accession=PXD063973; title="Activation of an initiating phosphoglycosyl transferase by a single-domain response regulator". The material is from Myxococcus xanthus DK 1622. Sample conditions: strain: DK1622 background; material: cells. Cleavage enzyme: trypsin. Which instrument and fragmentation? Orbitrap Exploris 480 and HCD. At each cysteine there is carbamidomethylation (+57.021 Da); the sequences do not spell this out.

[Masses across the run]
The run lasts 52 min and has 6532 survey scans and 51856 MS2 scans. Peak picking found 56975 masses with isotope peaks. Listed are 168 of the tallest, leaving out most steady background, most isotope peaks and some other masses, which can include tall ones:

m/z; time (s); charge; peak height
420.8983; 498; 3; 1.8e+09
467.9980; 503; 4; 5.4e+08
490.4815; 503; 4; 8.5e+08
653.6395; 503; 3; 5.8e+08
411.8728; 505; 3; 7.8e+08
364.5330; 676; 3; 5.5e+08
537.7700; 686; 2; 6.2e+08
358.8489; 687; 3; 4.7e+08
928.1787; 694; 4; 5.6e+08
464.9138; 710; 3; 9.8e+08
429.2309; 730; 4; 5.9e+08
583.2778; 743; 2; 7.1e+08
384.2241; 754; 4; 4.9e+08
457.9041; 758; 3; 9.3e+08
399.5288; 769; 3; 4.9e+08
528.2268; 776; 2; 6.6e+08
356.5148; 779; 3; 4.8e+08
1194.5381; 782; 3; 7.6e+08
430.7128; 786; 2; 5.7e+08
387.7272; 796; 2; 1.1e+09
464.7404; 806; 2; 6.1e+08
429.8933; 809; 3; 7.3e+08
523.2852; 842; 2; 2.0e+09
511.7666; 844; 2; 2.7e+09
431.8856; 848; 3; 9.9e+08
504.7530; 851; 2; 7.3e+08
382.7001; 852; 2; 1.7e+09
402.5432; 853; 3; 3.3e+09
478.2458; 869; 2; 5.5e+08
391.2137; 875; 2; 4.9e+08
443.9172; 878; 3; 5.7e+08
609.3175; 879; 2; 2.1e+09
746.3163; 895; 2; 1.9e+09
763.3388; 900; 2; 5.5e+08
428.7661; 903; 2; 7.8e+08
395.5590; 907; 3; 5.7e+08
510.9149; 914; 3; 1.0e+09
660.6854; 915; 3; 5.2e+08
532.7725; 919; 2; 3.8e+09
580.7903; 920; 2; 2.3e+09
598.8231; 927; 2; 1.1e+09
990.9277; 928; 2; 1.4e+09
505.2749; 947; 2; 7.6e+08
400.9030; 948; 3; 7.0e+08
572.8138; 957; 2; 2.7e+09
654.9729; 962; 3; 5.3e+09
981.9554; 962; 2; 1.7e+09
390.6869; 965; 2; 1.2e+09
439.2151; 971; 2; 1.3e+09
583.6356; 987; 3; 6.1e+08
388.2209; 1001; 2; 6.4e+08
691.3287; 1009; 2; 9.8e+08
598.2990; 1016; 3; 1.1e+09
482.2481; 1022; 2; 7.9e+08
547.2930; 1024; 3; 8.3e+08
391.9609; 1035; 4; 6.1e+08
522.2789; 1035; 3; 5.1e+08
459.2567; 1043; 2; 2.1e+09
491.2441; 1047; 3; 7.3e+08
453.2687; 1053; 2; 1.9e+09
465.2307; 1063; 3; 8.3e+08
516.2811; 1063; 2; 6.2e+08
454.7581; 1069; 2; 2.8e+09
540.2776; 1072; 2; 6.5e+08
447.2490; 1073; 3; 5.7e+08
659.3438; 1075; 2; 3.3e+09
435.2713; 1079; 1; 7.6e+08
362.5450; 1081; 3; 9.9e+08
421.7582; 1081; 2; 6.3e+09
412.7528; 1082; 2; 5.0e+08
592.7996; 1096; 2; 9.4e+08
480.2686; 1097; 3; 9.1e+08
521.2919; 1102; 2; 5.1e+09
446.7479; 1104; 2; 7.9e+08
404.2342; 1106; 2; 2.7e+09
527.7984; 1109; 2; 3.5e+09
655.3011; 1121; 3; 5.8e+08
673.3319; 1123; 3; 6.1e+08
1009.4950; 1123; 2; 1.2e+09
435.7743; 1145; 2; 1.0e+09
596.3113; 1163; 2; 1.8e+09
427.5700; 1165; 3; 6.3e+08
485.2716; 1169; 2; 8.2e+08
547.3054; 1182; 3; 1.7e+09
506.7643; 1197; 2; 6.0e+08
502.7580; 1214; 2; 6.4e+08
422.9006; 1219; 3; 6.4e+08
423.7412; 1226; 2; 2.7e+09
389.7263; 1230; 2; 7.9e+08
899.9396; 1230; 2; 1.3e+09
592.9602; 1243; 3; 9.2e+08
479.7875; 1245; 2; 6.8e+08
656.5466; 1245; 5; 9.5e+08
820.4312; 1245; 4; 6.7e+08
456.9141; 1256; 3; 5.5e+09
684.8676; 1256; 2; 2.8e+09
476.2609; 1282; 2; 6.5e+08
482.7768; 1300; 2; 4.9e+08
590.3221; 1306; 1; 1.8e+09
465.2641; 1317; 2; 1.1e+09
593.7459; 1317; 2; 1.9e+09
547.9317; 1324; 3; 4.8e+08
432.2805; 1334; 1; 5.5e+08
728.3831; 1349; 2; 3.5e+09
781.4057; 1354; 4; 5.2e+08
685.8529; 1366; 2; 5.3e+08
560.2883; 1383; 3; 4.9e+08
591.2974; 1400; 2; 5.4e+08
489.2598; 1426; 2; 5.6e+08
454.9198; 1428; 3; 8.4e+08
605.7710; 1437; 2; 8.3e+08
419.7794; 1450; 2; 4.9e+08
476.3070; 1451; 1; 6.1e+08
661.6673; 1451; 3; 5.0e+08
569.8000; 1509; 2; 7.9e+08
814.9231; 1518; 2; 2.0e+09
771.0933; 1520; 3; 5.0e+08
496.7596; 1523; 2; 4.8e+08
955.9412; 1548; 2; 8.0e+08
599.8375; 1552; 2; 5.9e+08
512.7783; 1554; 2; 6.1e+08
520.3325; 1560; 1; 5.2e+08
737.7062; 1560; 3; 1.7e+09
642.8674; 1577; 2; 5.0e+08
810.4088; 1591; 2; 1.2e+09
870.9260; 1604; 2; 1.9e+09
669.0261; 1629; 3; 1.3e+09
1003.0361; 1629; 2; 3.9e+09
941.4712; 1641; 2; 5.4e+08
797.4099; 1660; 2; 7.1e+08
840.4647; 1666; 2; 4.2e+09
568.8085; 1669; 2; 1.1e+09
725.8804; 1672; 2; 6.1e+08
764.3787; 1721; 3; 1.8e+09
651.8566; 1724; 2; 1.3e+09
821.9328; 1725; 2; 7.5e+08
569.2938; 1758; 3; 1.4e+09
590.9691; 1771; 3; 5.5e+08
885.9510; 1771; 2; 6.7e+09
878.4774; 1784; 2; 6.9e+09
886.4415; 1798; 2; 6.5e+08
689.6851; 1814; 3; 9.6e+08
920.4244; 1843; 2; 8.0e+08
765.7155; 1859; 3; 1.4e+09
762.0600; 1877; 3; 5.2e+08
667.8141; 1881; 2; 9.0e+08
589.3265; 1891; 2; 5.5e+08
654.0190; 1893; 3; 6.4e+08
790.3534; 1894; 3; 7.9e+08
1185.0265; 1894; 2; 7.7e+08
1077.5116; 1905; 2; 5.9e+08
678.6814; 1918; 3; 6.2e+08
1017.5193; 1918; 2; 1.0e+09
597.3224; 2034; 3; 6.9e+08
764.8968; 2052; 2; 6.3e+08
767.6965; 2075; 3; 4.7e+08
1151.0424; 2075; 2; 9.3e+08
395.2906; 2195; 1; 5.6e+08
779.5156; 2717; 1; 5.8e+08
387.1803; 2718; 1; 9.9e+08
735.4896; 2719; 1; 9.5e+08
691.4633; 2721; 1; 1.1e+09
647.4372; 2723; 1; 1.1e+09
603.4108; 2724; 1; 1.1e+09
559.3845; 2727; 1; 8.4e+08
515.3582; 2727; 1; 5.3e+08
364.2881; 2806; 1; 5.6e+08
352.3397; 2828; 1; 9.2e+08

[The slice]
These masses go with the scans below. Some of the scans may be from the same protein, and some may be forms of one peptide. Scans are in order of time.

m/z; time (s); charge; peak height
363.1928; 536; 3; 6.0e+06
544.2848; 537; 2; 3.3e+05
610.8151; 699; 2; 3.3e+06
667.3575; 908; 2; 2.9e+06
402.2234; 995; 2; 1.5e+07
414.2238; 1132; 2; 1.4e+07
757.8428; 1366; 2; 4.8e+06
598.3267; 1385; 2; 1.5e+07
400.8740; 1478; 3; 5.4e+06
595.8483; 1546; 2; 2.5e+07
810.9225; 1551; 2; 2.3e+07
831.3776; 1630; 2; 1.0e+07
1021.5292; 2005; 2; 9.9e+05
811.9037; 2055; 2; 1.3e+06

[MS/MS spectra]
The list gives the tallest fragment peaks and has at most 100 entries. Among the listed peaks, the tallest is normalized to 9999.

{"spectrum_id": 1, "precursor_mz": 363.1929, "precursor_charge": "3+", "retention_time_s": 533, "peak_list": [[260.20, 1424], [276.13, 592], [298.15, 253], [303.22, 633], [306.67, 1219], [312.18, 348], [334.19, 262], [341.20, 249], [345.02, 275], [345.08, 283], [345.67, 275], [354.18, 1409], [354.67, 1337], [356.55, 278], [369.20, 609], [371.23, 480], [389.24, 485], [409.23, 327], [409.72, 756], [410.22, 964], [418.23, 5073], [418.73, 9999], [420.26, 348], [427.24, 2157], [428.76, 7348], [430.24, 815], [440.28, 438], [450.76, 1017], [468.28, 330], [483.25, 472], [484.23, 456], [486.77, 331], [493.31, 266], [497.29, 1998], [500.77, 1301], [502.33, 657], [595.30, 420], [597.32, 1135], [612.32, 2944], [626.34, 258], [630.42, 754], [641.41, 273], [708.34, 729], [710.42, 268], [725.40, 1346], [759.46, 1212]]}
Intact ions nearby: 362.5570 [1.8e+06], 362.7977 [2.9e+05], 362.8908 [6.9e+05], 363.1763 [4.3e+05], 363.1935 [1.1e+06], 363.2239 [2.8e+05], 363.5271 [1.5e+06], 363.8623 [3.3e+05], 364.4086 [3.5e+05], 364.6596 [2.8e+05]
Marked peaks: 276.13 internal FQ, 298.15 y5-NH3++, 303.22 y2+, 306.67 y5++, 418.23 y7-H2O++, 418.73 y7-NH3++, 427.24 y7++, 440.28 y3+, 497.29 y4+, 500.77 y8++, 595.30 y5-NH3+, 612.32 y5+, 725.40 y6+
Possible identities: {"SFQLDGHRK": "99%"}
From: Patatin-like phospholipase family protein (MXAN_4295, Q1D4F3)

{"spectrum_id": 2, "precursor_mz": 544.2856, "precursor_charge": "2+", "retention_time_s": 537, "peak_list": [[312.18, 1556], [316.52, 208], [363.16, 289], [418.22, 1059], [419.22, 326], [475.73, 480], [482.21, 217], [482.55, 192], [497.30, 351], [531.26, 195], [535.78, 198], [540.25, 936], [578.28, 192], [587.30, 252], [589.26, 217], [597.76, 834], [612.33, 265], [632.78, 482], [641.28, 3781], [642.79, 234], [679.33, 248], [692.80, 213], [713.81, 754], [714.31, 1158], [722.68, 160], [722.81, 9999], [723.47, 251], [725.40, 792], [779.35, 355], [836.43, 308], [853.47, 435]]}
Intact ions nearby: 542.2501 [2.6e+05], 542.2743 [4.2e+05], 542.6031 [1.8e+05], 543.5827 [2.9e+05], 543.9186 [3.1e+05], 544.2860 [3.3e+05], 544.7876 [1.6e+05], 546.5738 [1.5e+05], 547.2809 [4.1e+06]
Same neutral mass as scan 1, at another charge and at about the same time. Shared peaks include scan 1's y4+, y5+ and y6+.
Marked peaks: 363.16 b3+, 418.22 y7-H2O++, 497.30 y4+, 535.78 precursor-NH3++, 612.33 y5+, 725.40 y6+, 836.43 y7-NH3+, 853.47 y7+
Possible identities: {"SFQLDGHRK": "85%"}
From: Patatin-like phospholipase family protein (MXAN_4295, Q1D4F3)

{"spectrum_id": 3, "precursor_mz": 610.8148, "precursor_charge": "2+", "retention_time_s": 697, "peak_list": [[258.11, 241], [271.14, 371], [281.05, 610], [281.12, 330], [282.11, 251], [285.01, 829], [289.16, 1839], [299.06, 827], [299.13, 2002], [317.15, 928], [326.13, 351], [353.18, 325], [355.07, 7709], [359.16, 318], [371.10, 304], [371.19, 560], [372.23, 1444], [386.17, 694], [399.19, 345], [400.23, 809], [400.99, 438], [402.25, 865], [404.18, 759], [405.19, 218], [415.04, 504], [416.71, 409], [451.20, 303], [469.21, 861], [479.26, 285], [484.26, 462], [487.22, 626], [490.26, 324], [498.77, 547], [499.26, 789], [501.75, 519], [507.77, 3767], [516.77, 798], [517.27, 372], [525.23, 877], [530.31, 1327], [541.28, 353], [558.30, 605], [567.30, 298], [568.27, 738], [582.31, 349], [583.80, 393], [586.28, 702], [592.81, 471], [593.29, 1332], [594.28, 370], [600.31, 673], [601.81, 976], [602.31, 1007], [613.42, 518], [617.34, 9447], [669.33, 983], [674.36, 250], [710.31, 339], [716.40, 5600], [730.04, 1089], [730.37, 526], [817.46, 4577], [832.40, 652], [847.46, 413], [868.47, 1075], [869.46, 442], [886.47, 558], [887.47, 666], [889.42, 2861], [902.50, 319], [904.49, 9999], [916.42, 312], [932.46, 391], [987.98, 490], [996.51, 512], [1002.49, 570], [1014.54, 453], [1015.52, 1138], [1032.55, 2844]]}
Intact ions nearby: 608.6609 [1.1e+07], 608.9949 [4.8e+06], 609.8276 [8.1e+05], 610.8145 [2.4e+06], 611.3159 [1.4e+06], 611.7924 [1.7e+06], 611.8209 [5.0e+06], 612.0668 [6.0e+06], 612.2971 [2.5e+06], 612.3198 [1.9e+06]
Marked peaks: 289.16 y2+, 299.13 b3-H2O+, 317.15 b3+, 386.17 b4-H2O+, 400.23 y7-H2O++, 402.25 y3+, 404.18 b4+, 487.22 b5-H2O+, 507.77 y9-H2O++, 516.77 y9++, 530.31 y4+, 558.30 y10-H2O++, 567.30 y10++, 586.28 b6-H2O+, 600.31 y5-NH3+, 601.81 precursor-H2O++, 602.31 precursor-NH3++, 617.34 y5+, 716.40 y6+, 817.46 y7+, 886.47 y8-H2O+, 887.47 y8-NH3+, 904.49 y8+, 932.46 b9+, 1014.54 y9-H2O+, 1015.52 y9-NH3+, 1032.55 y9+
Possible identities: {"STQSTVSQLNR": "99%"}
From: Patatin-like phospholipase family protein (MXAN_4295, Q1D4F3)

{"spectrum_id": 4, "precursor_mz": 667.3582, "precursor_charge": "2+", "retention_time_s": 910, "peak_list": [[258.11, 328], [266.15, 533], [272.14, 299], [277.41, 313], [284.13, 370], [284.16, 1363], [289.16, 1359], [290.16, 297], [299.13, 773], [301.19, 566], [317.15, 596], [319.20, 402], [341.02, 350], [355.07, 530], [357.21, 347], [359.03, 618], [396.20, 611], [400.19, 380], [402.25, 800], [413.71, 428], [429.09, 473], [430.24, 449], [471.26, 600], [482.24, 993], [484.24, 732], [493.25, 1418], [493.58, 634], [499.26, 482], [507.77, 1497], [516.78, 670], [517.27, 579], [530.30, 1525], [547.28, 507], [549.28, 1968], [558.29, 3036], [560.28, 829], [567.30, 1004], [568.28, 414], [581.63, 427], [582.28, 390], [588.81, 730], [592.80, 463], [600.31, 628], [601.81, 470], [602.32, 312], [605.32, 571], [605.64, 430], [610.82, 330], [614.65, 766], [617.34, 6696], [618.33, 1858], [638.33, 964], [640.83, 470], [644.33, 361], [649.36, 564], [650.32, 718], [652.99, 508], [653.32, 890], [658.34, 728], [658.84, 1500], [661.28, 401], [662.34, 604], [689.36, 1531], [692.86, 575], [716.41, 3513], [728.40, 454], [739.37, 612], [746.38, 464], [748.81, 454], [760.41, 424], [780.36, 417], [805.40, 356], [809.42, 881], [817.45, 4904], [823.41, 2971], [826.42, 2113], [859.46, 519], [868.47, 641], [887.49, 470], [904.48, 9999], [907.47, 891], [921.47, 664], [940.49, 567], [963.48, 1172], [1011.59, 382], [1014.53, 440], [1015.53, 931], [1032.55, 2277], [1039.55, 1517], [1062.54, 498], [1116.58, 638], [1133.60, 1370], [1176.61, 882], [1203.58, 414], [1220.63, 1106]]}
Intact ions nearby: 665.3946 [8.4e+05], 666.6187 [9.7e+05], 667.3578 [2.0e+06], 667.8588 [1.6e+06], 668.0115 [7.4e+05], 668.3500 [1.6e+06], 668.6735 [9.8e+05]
Against scan 3, the neutral mass is about 113.09 Da heavier. Recurring here: scan 3's y4+, y5+, y6+, y7+, y8+, y9+, y9++ and y10++. Shifted by that mass: scan 3's b3+ to 430.24 (b4+ here), b4+ to 517.27 (b5+ here).
Marked peaks: 272.14 y2-NH3+, 284.16 b3-H2O+, 289.16 y2+, 299.13 internal STQ-H2O, 317.15 internal STQ, 402.25 y3+, 430.24 b4+, 499.26 b5-H2O+, 507.77 y9-H2O++, 516.78 y9++, 517.27 b5+, 530.30 y4+, 558.29 y10-H2O++, 567.30 y10++, 600.31 b6-H2O+, 601.81 y11-H2O++, 610.82 y11++, 617.34 y5+, 658.84 precursor-NH3++, 716.41 y6+, 817.45 y7+, 904.48 y8+, 1014.53 y9-H2O+, 1015.53 y9-NH3+, 1032.55 y9+, 1116.58 y10-NH3+, 1133.60 y10+, 1203.58 y11-NH3+, 1220.63 y11+
Possible identities: {"LSTQSTVSQLNR": "99%"}
From: Patatin-like phospholipase family protein (MXAN_4295, Q1D4F3)

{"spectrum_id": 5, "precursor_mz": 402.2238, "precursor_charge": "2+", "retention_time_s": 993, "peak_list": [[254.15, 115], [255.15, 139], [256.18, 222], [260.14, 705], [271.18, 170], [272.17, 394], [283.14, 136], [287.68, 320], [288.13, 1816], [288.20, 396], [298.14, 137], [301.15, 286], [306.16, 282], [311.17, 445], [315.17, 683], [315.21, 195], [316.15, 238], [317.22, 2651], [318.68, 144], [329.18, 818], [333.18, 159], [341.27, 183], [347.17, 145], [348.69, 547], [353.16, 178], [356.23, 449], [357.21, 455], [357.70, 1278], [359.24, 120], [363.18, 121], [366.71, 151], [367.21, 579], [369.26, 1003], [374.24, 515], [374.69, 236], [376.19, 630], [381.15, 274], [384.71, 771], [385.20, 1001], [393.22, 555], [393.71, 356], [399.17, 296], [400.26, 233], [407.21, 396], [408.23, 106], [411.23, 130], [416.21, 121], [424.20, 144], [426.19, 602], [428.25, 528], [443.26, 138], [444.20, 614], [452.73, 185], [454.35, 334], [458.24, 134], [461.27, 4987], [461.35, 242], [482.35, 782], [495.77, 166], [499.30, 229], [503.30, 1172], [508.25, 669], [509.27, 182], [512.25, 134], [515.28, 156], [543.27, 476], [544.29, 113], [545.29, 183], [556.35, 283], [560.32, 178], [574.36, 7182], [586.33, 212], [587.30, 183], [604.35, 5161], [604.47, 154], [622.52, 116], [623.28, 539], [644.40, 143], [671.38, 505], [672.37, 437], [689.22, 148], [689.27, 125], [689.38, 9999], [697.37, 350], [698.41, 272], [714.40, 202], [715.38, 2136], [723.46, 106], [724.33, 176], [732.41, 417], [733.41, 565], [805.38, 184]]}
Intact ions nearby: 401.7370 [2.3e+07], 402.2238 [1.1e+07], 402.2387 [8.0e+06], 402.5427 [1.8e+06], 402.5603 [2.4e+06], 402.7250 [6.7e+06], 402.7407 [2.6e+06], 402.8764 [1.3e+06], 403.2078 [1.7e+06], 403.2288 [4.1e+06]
Marked peaks: 283.14 b3-H2O+, 301.15 b3+, 317.22 y3+, 357.70 y6-H2O++, 366.71 y6++, 393.22 precursor-H2O++, 393.71 precursor-NH3++, 458.24 internal TWLG, 503.30 y4+, 586.33 y5-H2O+, 604.35 y5+, 714.40 y6-H2O+, 715.38 y6-NH3+, 732.41 y6+
Possible identities: {"AQTWLGK": "25%", "AQTWIGK": "25%"}
The I/L forms fit the peaks equally well.
From: Patatin-like phospholipase family protein (MXAN_4295, Q1D4F3), if the peptide is right

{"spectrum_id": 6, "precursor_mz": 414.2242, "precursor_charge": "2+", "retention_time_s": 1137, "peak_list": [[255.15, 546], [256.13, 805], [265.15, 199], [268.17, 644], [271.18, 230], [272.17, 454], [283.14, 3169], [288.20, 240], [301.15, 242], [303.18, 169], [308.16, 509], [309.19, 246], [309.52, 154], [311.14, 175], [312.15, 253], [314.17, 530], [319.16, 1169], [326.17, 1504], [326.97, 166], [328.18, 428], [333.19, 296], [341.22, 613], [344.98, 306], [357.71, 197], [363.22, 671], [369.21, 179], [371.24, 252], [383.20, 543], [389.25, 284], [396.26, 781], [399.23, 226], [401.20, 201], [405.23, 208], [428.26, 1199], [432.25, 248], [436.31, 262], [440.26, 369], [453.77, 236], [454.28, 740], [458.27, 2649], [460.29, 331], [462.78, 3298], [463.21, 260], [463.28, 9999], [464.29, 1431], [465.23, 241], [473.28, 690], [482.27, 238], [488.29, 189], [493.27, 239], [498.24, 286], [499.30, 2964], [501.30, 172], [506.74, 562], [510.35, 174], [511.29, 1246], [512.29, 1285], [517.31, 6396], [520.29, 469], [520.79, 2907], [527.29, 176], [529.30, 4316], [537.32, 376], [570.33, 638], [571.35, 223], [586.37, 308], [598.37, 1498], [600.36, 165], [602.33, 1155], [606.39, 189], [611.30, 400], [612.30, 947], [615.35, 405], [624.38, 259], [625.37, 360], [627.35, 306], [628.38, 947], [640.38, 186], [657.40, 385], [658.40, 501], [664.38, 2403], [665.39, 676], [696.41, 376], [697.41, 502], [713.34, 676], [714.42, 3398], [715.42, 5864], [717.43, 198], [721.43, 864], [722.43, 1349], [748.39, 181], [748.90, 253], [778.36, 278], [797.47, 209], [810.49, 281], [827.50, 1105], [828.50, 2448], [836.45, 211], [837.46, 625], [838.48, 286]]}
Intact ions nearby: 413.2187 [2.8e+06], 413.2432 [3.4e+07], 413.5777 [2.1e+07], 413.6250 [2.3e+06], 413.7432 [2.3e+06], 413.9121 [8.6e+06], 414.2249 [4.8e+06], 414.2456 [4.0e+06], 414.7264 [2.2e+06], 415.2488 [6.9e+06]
Marked peaks: 271.18 y2-NH3+, 283.14 a2+, 288.20 y2+, 311.14 b2+, 371.24 y3-H2O+, 389.25 y3+, 460.29 y4+, 499.30 y5-H2O+, 517.31 y5+, 664.38 y6+
Possible identities: {"YFGATLR": "98%"}
From: Patatin-like phospholipase family protein (MXAN_4295, Q1D4F3)

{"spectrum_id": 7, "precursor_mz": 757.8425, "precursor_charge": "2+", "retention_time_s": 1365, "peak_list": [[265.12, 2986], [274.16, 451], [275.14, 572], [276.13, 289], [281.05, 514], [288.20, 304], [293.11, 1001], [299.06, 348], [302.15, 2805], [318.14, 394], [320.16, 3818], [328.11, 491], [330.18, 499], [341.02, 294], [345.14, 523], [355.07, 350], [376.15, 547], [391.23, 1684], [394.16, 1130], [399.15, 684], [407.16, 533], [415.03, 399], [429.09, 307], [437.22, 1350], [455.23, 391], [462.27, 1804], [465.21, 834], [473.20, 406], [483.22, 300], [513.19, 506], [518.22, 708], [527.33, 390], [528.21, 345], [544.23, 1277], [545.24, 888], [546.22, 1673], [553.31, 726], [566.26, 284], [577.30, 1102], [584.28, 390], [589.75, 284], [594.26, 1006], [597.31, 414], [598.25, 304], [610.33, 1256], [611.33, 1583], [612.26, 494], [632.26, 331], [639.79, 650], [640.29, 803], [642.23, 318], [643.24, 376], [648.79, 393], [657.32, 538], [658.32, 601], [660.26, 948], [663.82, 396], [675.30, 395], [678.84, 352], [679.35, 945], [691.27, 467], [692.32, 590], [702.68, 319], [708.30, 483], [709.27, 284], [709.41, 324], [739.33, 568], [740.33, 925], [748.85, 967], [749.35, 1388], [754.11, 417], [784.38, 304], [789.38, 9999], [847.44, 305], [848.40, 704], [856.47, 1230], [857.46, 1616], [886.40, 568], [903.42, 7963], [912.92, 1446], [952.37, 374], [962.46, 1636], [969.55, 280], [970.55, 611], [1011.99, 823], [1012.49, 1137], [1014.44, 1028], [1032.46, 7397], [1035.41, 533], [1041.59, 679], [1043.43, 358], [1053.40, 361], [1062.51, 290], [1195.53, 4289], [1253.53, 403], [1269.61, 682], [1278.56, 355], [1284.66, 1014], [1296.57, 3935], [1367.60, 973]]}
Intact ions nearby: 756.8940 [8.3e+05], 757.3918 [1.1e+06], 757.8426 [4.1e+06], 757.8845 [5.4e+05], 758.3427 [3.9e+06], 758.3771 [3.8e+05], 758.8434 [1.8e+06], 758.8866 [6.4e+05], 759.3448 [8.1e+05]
Marked peaks: 265.12 internal TY, 293.11 internal YE, 302.15 b3-H2O+, 320.16 b3+, 328.11 internal PDD, 376.15 internal TYE-H2O, 391.23 y3+, 394.16 internal TYE, 399.15 internal PDDA, 407.16 internal YEN, 455.23 a4+, 462.27 y4+, 465.21 b4-H2O+, 483.22 b4+, 546.22 internal PDDAF, 577.30 y5+, 589.75 y10-NH3++, 594.26 b5-H2O+, 612.26 b5+, 639.79 y11-H2O++, 640.29 y11-H2O++ isotope, 648.79 y11++, 675.30 y6-NH3+, 692.32 y6+, 708.30 b6-H2O+, 709.27 b6-NH3+, 789.38 y7+, 886.40 y8-NH3+, 903.42 y8+, 1014.44 y9-H2O+, 1032.46 y9+, 1035.41 b9-H2O+, 1053.40 b9+, 1195.53 y10+, 1253.53 b11-H2O+, 1278.56 y11-H2O+, 1296.57 y11+, 1367.60 y12+
Possible identities: {"FATYENPDDAFPK": "99%"}
From: Patatin-like phospholipase family protein (MXAN_4295, Q1D4F3)

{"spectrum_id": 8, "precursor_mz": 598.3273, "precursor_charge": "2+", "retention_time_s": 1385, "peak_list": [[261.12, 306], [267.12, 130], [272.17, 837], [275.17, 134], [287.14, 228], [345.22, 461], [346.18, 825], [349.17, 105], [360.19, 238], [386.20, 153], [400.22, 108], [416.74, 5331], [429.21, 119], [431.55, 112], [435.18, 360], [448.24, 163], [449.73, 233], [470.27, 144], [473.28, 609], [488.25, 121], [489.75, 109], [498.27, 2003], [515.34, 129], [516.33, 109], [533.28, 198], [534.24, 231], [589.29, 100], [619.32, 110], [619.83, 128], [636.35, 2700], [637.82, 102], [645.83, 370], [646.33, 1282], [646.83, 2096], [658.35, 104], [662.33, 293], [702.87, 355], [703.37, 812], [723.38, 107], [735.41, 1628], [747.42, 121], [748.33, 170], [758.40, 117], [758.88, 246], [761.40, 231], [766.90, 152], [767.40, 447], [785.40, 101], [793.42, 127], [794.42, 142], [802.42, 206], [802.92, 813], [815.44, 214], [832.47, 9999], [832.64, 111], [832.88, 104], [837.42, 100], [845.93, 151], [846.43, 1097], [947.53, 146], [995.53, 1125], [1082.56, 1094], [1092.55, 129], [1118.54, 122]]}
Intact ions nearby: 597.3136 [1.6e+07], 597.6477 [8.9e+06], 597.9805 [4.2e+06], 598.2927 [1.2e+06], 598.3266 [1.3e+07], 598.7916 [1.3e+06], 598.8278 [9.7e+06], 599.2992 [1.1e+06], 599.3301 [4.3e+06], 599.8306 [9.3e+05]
Marked peaks: 261.12 internal YP, 345.22 y3+, 346.18 b3-H2O+, 360.19 internal YPV, 416.74 y7++, 473.28 y4+, 488.25 internal PVYQ, 489.75 y8-NH3++, 498.27 y8++, 619.32 y5-NH3+, 636.35 y5+, 658.35 internal PVYQGI, 723.38 b6+, 735.41 y6+, 815.44 y7-NH3+, 832.47 y7+, 995.53 y8+, 1082.56 y9+
Possible identities: {"LSYPVYQGIR": "99%"}
From: Patatin-like phospholipase family protein (MXAN_4295, Q1D4F3)

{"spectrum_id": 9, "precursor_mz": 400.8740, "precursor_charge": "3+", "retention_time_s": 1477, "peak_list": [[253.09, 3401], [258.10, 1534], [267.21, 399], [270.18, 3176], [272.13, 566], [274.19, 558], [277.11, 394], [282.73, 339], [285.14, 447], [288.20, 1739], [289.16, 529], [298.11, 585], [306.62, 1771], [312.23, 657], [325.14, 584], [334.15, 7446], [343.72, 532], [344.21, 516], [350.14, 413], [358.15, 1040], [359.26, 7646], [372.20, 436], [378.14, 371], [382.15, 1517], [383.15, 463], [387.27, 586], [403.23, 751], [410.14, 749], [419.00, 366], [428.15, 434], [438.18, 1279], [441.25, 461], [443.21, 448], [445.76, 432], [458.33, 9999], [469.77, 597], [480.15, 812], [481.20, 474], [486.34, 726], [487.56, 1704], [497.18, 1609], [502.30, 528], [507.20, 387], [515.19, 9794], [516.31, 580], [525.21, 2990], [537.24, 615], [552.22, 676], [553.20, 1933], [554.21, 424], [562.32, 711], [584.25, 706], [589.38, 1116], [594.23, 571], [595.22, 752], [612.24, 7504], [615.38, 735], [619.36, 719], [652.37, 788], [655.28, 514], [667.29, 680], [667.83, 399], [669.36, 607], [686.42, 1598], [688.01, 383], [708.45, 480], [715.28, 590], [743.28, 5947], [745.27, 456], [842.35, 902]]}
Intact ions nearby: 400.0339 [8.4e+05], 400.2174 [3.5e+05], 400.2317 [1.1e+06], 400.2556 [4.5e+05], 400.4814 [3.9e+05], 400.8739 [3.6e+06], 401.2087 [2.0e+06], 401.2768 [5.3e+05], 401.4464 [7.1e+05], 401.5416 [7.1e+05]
Marked peaks: 253.09 internal HD, 258.10 b4++, 285.14 internal FH, 306.62 b5++, 312.23 internal VLV, 343.72 y6++, 350.14 internal HDP, 359.26 y3+, 382.15 b3-H2O+, 441.25 internal PMVL, 458.33 y4+, 469.77 y8++, 497.18 b4-H2O+, 515.19 b4+, 584.25 a5+, 589.38 y5+, 594.23 b5-H2O+, 612.24 b5+, 686.42 y6+, 715.28 a6+, 743.28 b6+, 842.35 b7+
Possible identities: {"DFHDPMVLVK": "99%"}
From: Patatin-like phospholipase family protein (MXAN_4295, Q1D4F3)

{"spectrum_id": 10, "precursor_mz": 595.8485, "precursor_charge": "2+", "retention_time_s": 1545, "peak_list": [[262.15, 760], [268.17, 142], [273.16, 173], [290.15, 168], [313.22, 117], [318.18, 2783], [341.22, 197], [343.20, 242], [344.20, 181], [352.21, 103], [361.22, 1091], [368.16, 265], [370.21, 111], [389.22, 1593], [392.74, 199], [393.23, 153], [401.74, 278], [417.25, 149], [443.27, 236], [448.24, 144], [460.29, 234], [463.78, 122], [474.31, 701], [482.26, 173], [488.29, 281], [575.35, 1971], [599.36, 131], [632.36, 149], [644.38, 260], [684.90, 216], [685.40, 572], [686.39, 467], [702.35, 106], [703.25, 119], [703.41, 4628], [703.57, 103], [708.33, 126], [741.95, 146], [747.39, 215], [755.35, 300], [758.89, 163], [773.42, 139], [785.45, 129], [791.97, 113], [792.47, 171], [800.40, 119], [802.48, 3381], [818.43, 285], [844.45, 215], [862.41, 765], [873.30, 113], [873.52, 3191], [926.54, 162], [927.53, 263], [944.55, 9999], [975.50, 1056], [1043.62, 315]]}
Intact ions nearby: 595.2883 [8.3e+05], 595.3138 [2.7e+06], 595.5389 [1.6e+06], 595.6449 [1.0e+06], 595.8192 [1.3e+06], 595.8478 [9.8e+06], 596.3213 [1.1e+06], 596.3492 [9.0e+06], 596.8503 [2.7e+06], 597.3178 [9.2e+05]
Marked peaks: 262.15 y2+, 318.18 b3+, 341.22 internal VAAV, 343.20 y6-H2O++, 352.21 y6++, 361.22 y3+, 370.21 internal AAVQ, 389.22 b4+, 392.74 y7-H2O++, 401.74 y7++, 460.29 a5+, 463.78 y9-H2O++, 474.31 y4+, 488.29 b5+, 575.35 y5+, 685.40 y6-H2O+, 686.39 y6-NH3+, 703.41 y6+, 785.45 y7-NH3+, 802.48 y7+, 873.52 y8+, 926.54 y9-H2O+, 927.53 y9-NH3+, 944.55 y9+, 1043.62 y10+
Possible identities: {"FVAAVQTLVSR": "99%"}
From: Uncharacterized protein (MXAN_5816, Q1D070)
Further peaks fit a co-eluting peptide: TLIDDALAETK/2 at m/z 595.32, with 632.36 y6+, 747.39 y7+, 862.41 y8+, 975.50 y9+

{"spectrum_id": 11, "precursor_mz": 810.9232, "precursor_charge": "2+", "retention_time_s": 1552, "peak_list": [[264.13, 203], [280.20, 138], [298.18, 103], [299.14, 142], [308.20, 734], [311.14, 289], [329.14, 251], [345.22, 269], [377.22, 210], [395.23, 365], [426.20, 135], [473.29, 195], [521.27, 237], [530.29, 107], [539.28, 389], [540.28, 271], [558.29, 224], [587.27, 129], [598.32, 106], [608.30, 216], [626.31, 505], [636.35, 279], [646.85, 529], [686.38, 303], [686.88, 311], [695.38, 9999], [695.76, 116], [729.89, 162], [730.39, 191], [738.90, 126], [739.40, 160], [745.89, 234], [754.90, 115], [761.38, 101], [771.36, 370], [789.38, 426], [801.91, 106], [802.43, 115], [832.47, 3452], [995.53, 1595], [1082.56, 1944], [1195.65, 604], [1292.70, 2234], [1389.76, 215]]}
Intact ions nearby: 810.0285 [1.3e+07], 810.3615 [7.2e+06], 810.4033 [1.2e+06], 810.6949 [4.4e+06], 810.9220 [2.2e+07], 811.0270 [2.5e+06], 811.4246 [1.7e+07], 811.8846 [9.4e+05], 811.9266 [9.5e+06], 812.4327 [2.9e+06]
Compared with scan 8, the neutral mass is about 425.19 Da heavier. Recurring here: scan 8's y3+, y4+, y5+, y7+, y8+ and y9+.
Marked peaks: 298.18 internal PLS, 308.20 internal PPL, 311.14 b4-H2O+, 329.14 b4+, 345.22 y3+, 395.23 internal SPPL, 426.20 b5+, 473.29 y4+, 521.27 b6-H2O+, 539.28 b6+, 558.29 internal PPLSY, 598.32 y10++, 608.30 b7-H2O+, 626.31 b7+, 636.35 y5+, 646.85 y11++, 686.38 y12-H2O++, 686.88 y12-H2O++ isotope, 695.38 y12++, 729.89 y13-H2O++, 730.39 y13-H2O++ isotope, 738.90 y13++, 739.40 y13++ isotope, 761.38 a8+, 771.36 b8-H2O+, 789.38 b8+, 801.91 precursor-H2O++, 832.47 y7+, 995.53 y8+, 1082.56 y9+, 1195.65 y10+, 1292.70 y11+, 1389.76 y12+
Possible identities: {"SGSPPLSYPVYQGIR": "99%"}
From: Patatin-like phospholipase family protein (MXAN_4295, Q1D4F3)

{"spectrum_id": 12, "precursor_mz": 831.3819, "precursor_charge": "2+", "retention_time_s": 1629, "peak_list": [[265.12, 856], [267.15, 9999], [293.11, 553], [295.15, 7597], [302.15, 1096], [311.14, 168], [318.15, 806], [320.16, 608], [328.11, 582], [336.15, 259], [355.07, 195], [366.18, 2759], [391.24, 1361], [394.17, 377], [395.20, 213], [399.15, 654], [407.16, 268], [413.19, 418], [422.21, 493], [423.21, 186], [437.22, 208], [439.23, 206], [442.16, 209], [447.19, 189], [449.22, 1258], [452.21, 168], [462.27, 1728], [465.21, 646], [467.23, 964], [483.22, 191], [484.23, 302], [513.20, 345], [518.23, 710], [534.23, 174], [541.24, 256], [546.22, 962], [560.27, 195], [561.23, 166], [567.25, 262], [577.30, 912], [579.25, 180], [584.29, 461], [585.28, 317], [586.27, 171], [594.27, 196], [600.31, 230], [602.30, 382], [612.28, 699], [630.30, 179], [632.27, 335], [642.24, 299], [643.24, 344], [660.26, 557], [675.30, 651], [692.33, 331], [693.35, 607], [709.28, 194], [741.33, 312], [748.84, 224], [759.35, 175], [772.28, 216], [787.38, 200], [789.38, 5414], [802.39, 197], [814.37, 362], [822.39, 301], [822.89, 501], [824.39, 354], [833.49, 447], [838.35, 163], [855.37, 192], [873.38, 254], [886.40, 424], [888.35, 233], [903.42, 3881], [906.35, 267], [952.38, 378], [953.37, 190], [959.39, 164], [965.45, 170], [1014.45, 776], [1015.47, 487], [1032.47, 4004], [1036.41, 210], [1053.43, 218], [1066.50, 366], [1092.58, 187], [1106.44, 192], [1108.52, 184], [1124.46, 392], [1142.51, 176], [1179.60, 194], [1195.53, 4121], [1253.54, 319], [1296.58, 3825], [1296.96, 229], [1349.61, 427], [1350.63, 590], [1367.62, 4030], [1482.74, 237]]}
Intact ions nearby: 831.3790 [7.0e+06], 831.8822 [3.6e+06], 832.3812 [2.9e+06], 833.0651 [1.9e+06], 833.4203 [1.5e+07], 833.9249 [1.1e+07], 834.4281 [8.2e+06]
Compared with scan 7, the neutral mass is about 147.08 Da heavier. Recurring here: that scan's y5+, y6+, y7+, y8+, y9+, y10+, y11+ and y12+. Shifted by that mass: that scan's b3+ to 467.23 (b4+ here), b4+ to 630.30 (b5+ here).
Marked peaks: 265.12 internal TY, 267.15 a2+, 293.11 internal YE, 295.15 b2+, 302.15 internal FAT-H2O, 318.15 internal ATY-H2O, 320.16 internal FAT, 328.11 internal PDD, 336.15 internal ATY, 366.18 b3+, 391.24 y3+, 395.20 y7++, 399.15 internal PDDA, 407.16 internal YEN, 439.23 a4+, 442.16 internal NPDD, 449.22 b4-H2O+, 452.21 y8++, 462.27 y4+, 467.23 b4+, 483.22 internal FATY, 546.22 internal PDDAF, 577.30 y5+, 612.28 b5-H2O+, 630.30 b5+, 675.30 y6-NH3+, 692.33 y6+, 741.33 b6-H2O+, 748.84 y13-H2O++, 789.38 y7+, 855.37 b7-H2O+, 873.38 b7+, 886.40 y8-NH3+, 903.42 y8+, 1014.45 y9-H2O+, 1032.47 y9+, 1195.53 y10+, 1296.58 y11+, 1349.61 y12-H2O+, 1367.62 y12+
Possible identities: {"FFATYENPDDAFPK": "90%"}
From: Patatin-like phospholipase family protein (MXAN_4295, Q1D4F3)

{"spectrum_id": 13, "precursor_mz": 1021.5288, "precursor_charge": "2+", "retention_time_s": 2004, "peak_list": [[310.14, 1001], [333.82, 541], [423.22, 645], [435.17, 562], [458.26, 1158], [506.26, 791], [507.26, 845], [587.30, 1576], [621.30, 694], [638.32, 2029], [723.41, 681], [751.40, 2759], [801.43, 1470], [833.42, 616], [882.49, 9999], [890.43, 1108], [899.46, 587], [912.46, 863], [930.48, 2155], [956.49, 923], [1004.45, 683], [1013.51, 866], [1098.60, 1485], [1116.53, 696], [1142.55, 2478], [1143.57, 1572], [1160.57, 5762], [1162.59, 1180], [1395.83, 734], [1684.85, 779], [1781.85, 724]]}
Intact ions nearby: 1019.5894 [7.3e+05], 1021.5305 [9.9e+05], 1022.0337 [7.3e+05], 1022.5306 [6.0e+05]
Marked peaks: 310.14 internal PPD, 423.22 internal PPDL, 458.26 b4+, 507.26 b9-H2O++, 587.30 b5+, 801.43 b7+, 833.42 b15-H2O++, 882.49 y8+, 890.43 b16-H2O++, 899.46 b16++, 912.46 b8-H2O+, 930.48 b8+, 1013.51 b9-H2O+, 1142.55 b10-H2O+, 1160.57 b10+
Possible identities: {"TEKVETLETEPPDLTNIL": "90%"}
From: Patatin-like phospholipase family protein (MXAN_4295, Q1D4F3)

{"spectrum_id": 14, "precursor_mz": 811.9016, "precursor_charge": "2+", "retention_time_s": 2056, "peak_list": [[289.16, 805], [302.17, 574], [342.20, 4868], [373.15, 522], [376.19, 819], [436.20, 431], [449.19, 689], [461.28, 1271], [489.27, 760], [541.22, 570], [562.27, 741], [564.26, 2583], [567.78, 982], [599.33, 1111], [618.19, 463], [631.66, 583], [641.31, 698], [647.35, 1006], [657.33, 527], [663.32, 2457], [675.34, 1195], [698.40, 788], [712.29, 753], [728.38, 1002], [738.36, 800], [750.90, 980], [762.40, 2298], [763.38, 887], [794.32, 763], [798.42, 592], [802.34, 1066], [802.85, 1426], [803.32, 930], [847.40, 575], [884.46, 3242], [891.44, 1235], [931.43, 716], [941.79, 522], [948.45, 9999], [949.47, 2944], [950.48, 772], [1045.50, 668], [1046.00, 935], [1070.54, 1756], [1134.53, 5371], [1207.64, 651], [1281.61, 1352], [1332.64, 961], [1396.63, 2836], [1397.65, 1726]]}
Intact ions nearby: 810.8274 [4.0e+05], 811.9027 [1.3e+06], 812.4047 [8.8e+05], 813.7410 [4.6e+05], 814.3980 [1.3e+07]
Marked peaks: 289.16 y2+, 342.20 b3+, 373.15 internal WGE, 376.19 internal LDF, 436.20 y3+, 461.28 a4+, 489.27 b4+, 564.26 y4+, 567.78 y9++, 599.33 y5-CH4SO+, 641.31 y10++, 657.33 b5-H2O+, 663.32 y5+, 675.34 b5+, 698.40 y6-CH4SO+, 762.40 y6+, 884.46 y8-CH4SO+, 891.44 y7+, 931.43 y8-NH3+, 948.45 y8+, 1070.54 y9-CH4SO+, 1134.53 y9+, 1281.61 y10+, 1332.64 y11-CH4SO+, 1396.63 y11+
Possible identities: {"ILDFWGEVVQM[+15.9949]NR": "99%"}
From: Patatin-like phospholipase family protein (MXAN_4295, Q1D4F3)

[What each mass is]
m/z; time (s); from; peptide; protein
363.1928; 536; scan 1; SFQLDGHRK; Patatin-like phospholipase family protein (Q1D4F3)
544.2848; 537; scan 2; SFQLDGHRK; Patatin-like phospholipase family protein (Q1D4F3)
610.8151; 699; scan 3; STQSTVSQLNR; Patatin-like phospholipase family protein (Q1D4F3)
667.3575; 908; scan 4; LSTQSTVSQLNR; Patatin-like phospholipase family protein (Q1D4F3)
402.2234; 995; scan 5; AQTWLGK (only a guess); Patatin-like phospholipase family protein (Q1D4F3), if the peptide is right
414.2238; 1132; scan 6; YFGATLR; Patatin-like phospholipase family protein (Q1D4F3)
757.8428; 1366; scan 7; FATYENPDDAFPK; Patatin-like phospholipase family protein (Q1D4F3)
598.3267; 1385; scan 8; LSYPVYQGIR; Patatin-like phospholipase family protein (Q1D4F3)
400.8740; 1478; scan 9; DFHDPMVLVK; Patatin-like phospholipase family protein (Q1D4F3)
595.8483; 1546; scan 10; FVAAVQTLVSR; Uncharacterized protein (Q1D070)
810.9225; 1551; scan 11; SGSPPLSYPVYQGIR; Patatin-like phospholipase family protein (Q1D4F3)
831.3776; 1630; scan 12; FFATYENPDDAFPK; Patatin-like phospholipase family protein (Q1D4F3)
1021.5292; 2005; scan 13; TEKVETLETEPPDLTNIL; Patatin-like phospholipase family protein (Q1D4F3)
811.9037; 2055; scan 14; ILDFWGEVVQM[+15.9949]NR; Patatin-like phospholipase family protein (Q1D4F3)

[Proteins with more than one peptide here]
- Scans 1, 2, 3, 4, 6, 7, 8, 9, 11, 12, 13 and 14: 11 peptides of Patatin-like phospholipase family protein (MXAN_4295, Q1D4F3). These scans cover residues 60-86, 117-123, 135-143, 175-189, 223-240, 272-281 and 330-341 of its 359 residues. Scan 5 may belong here too.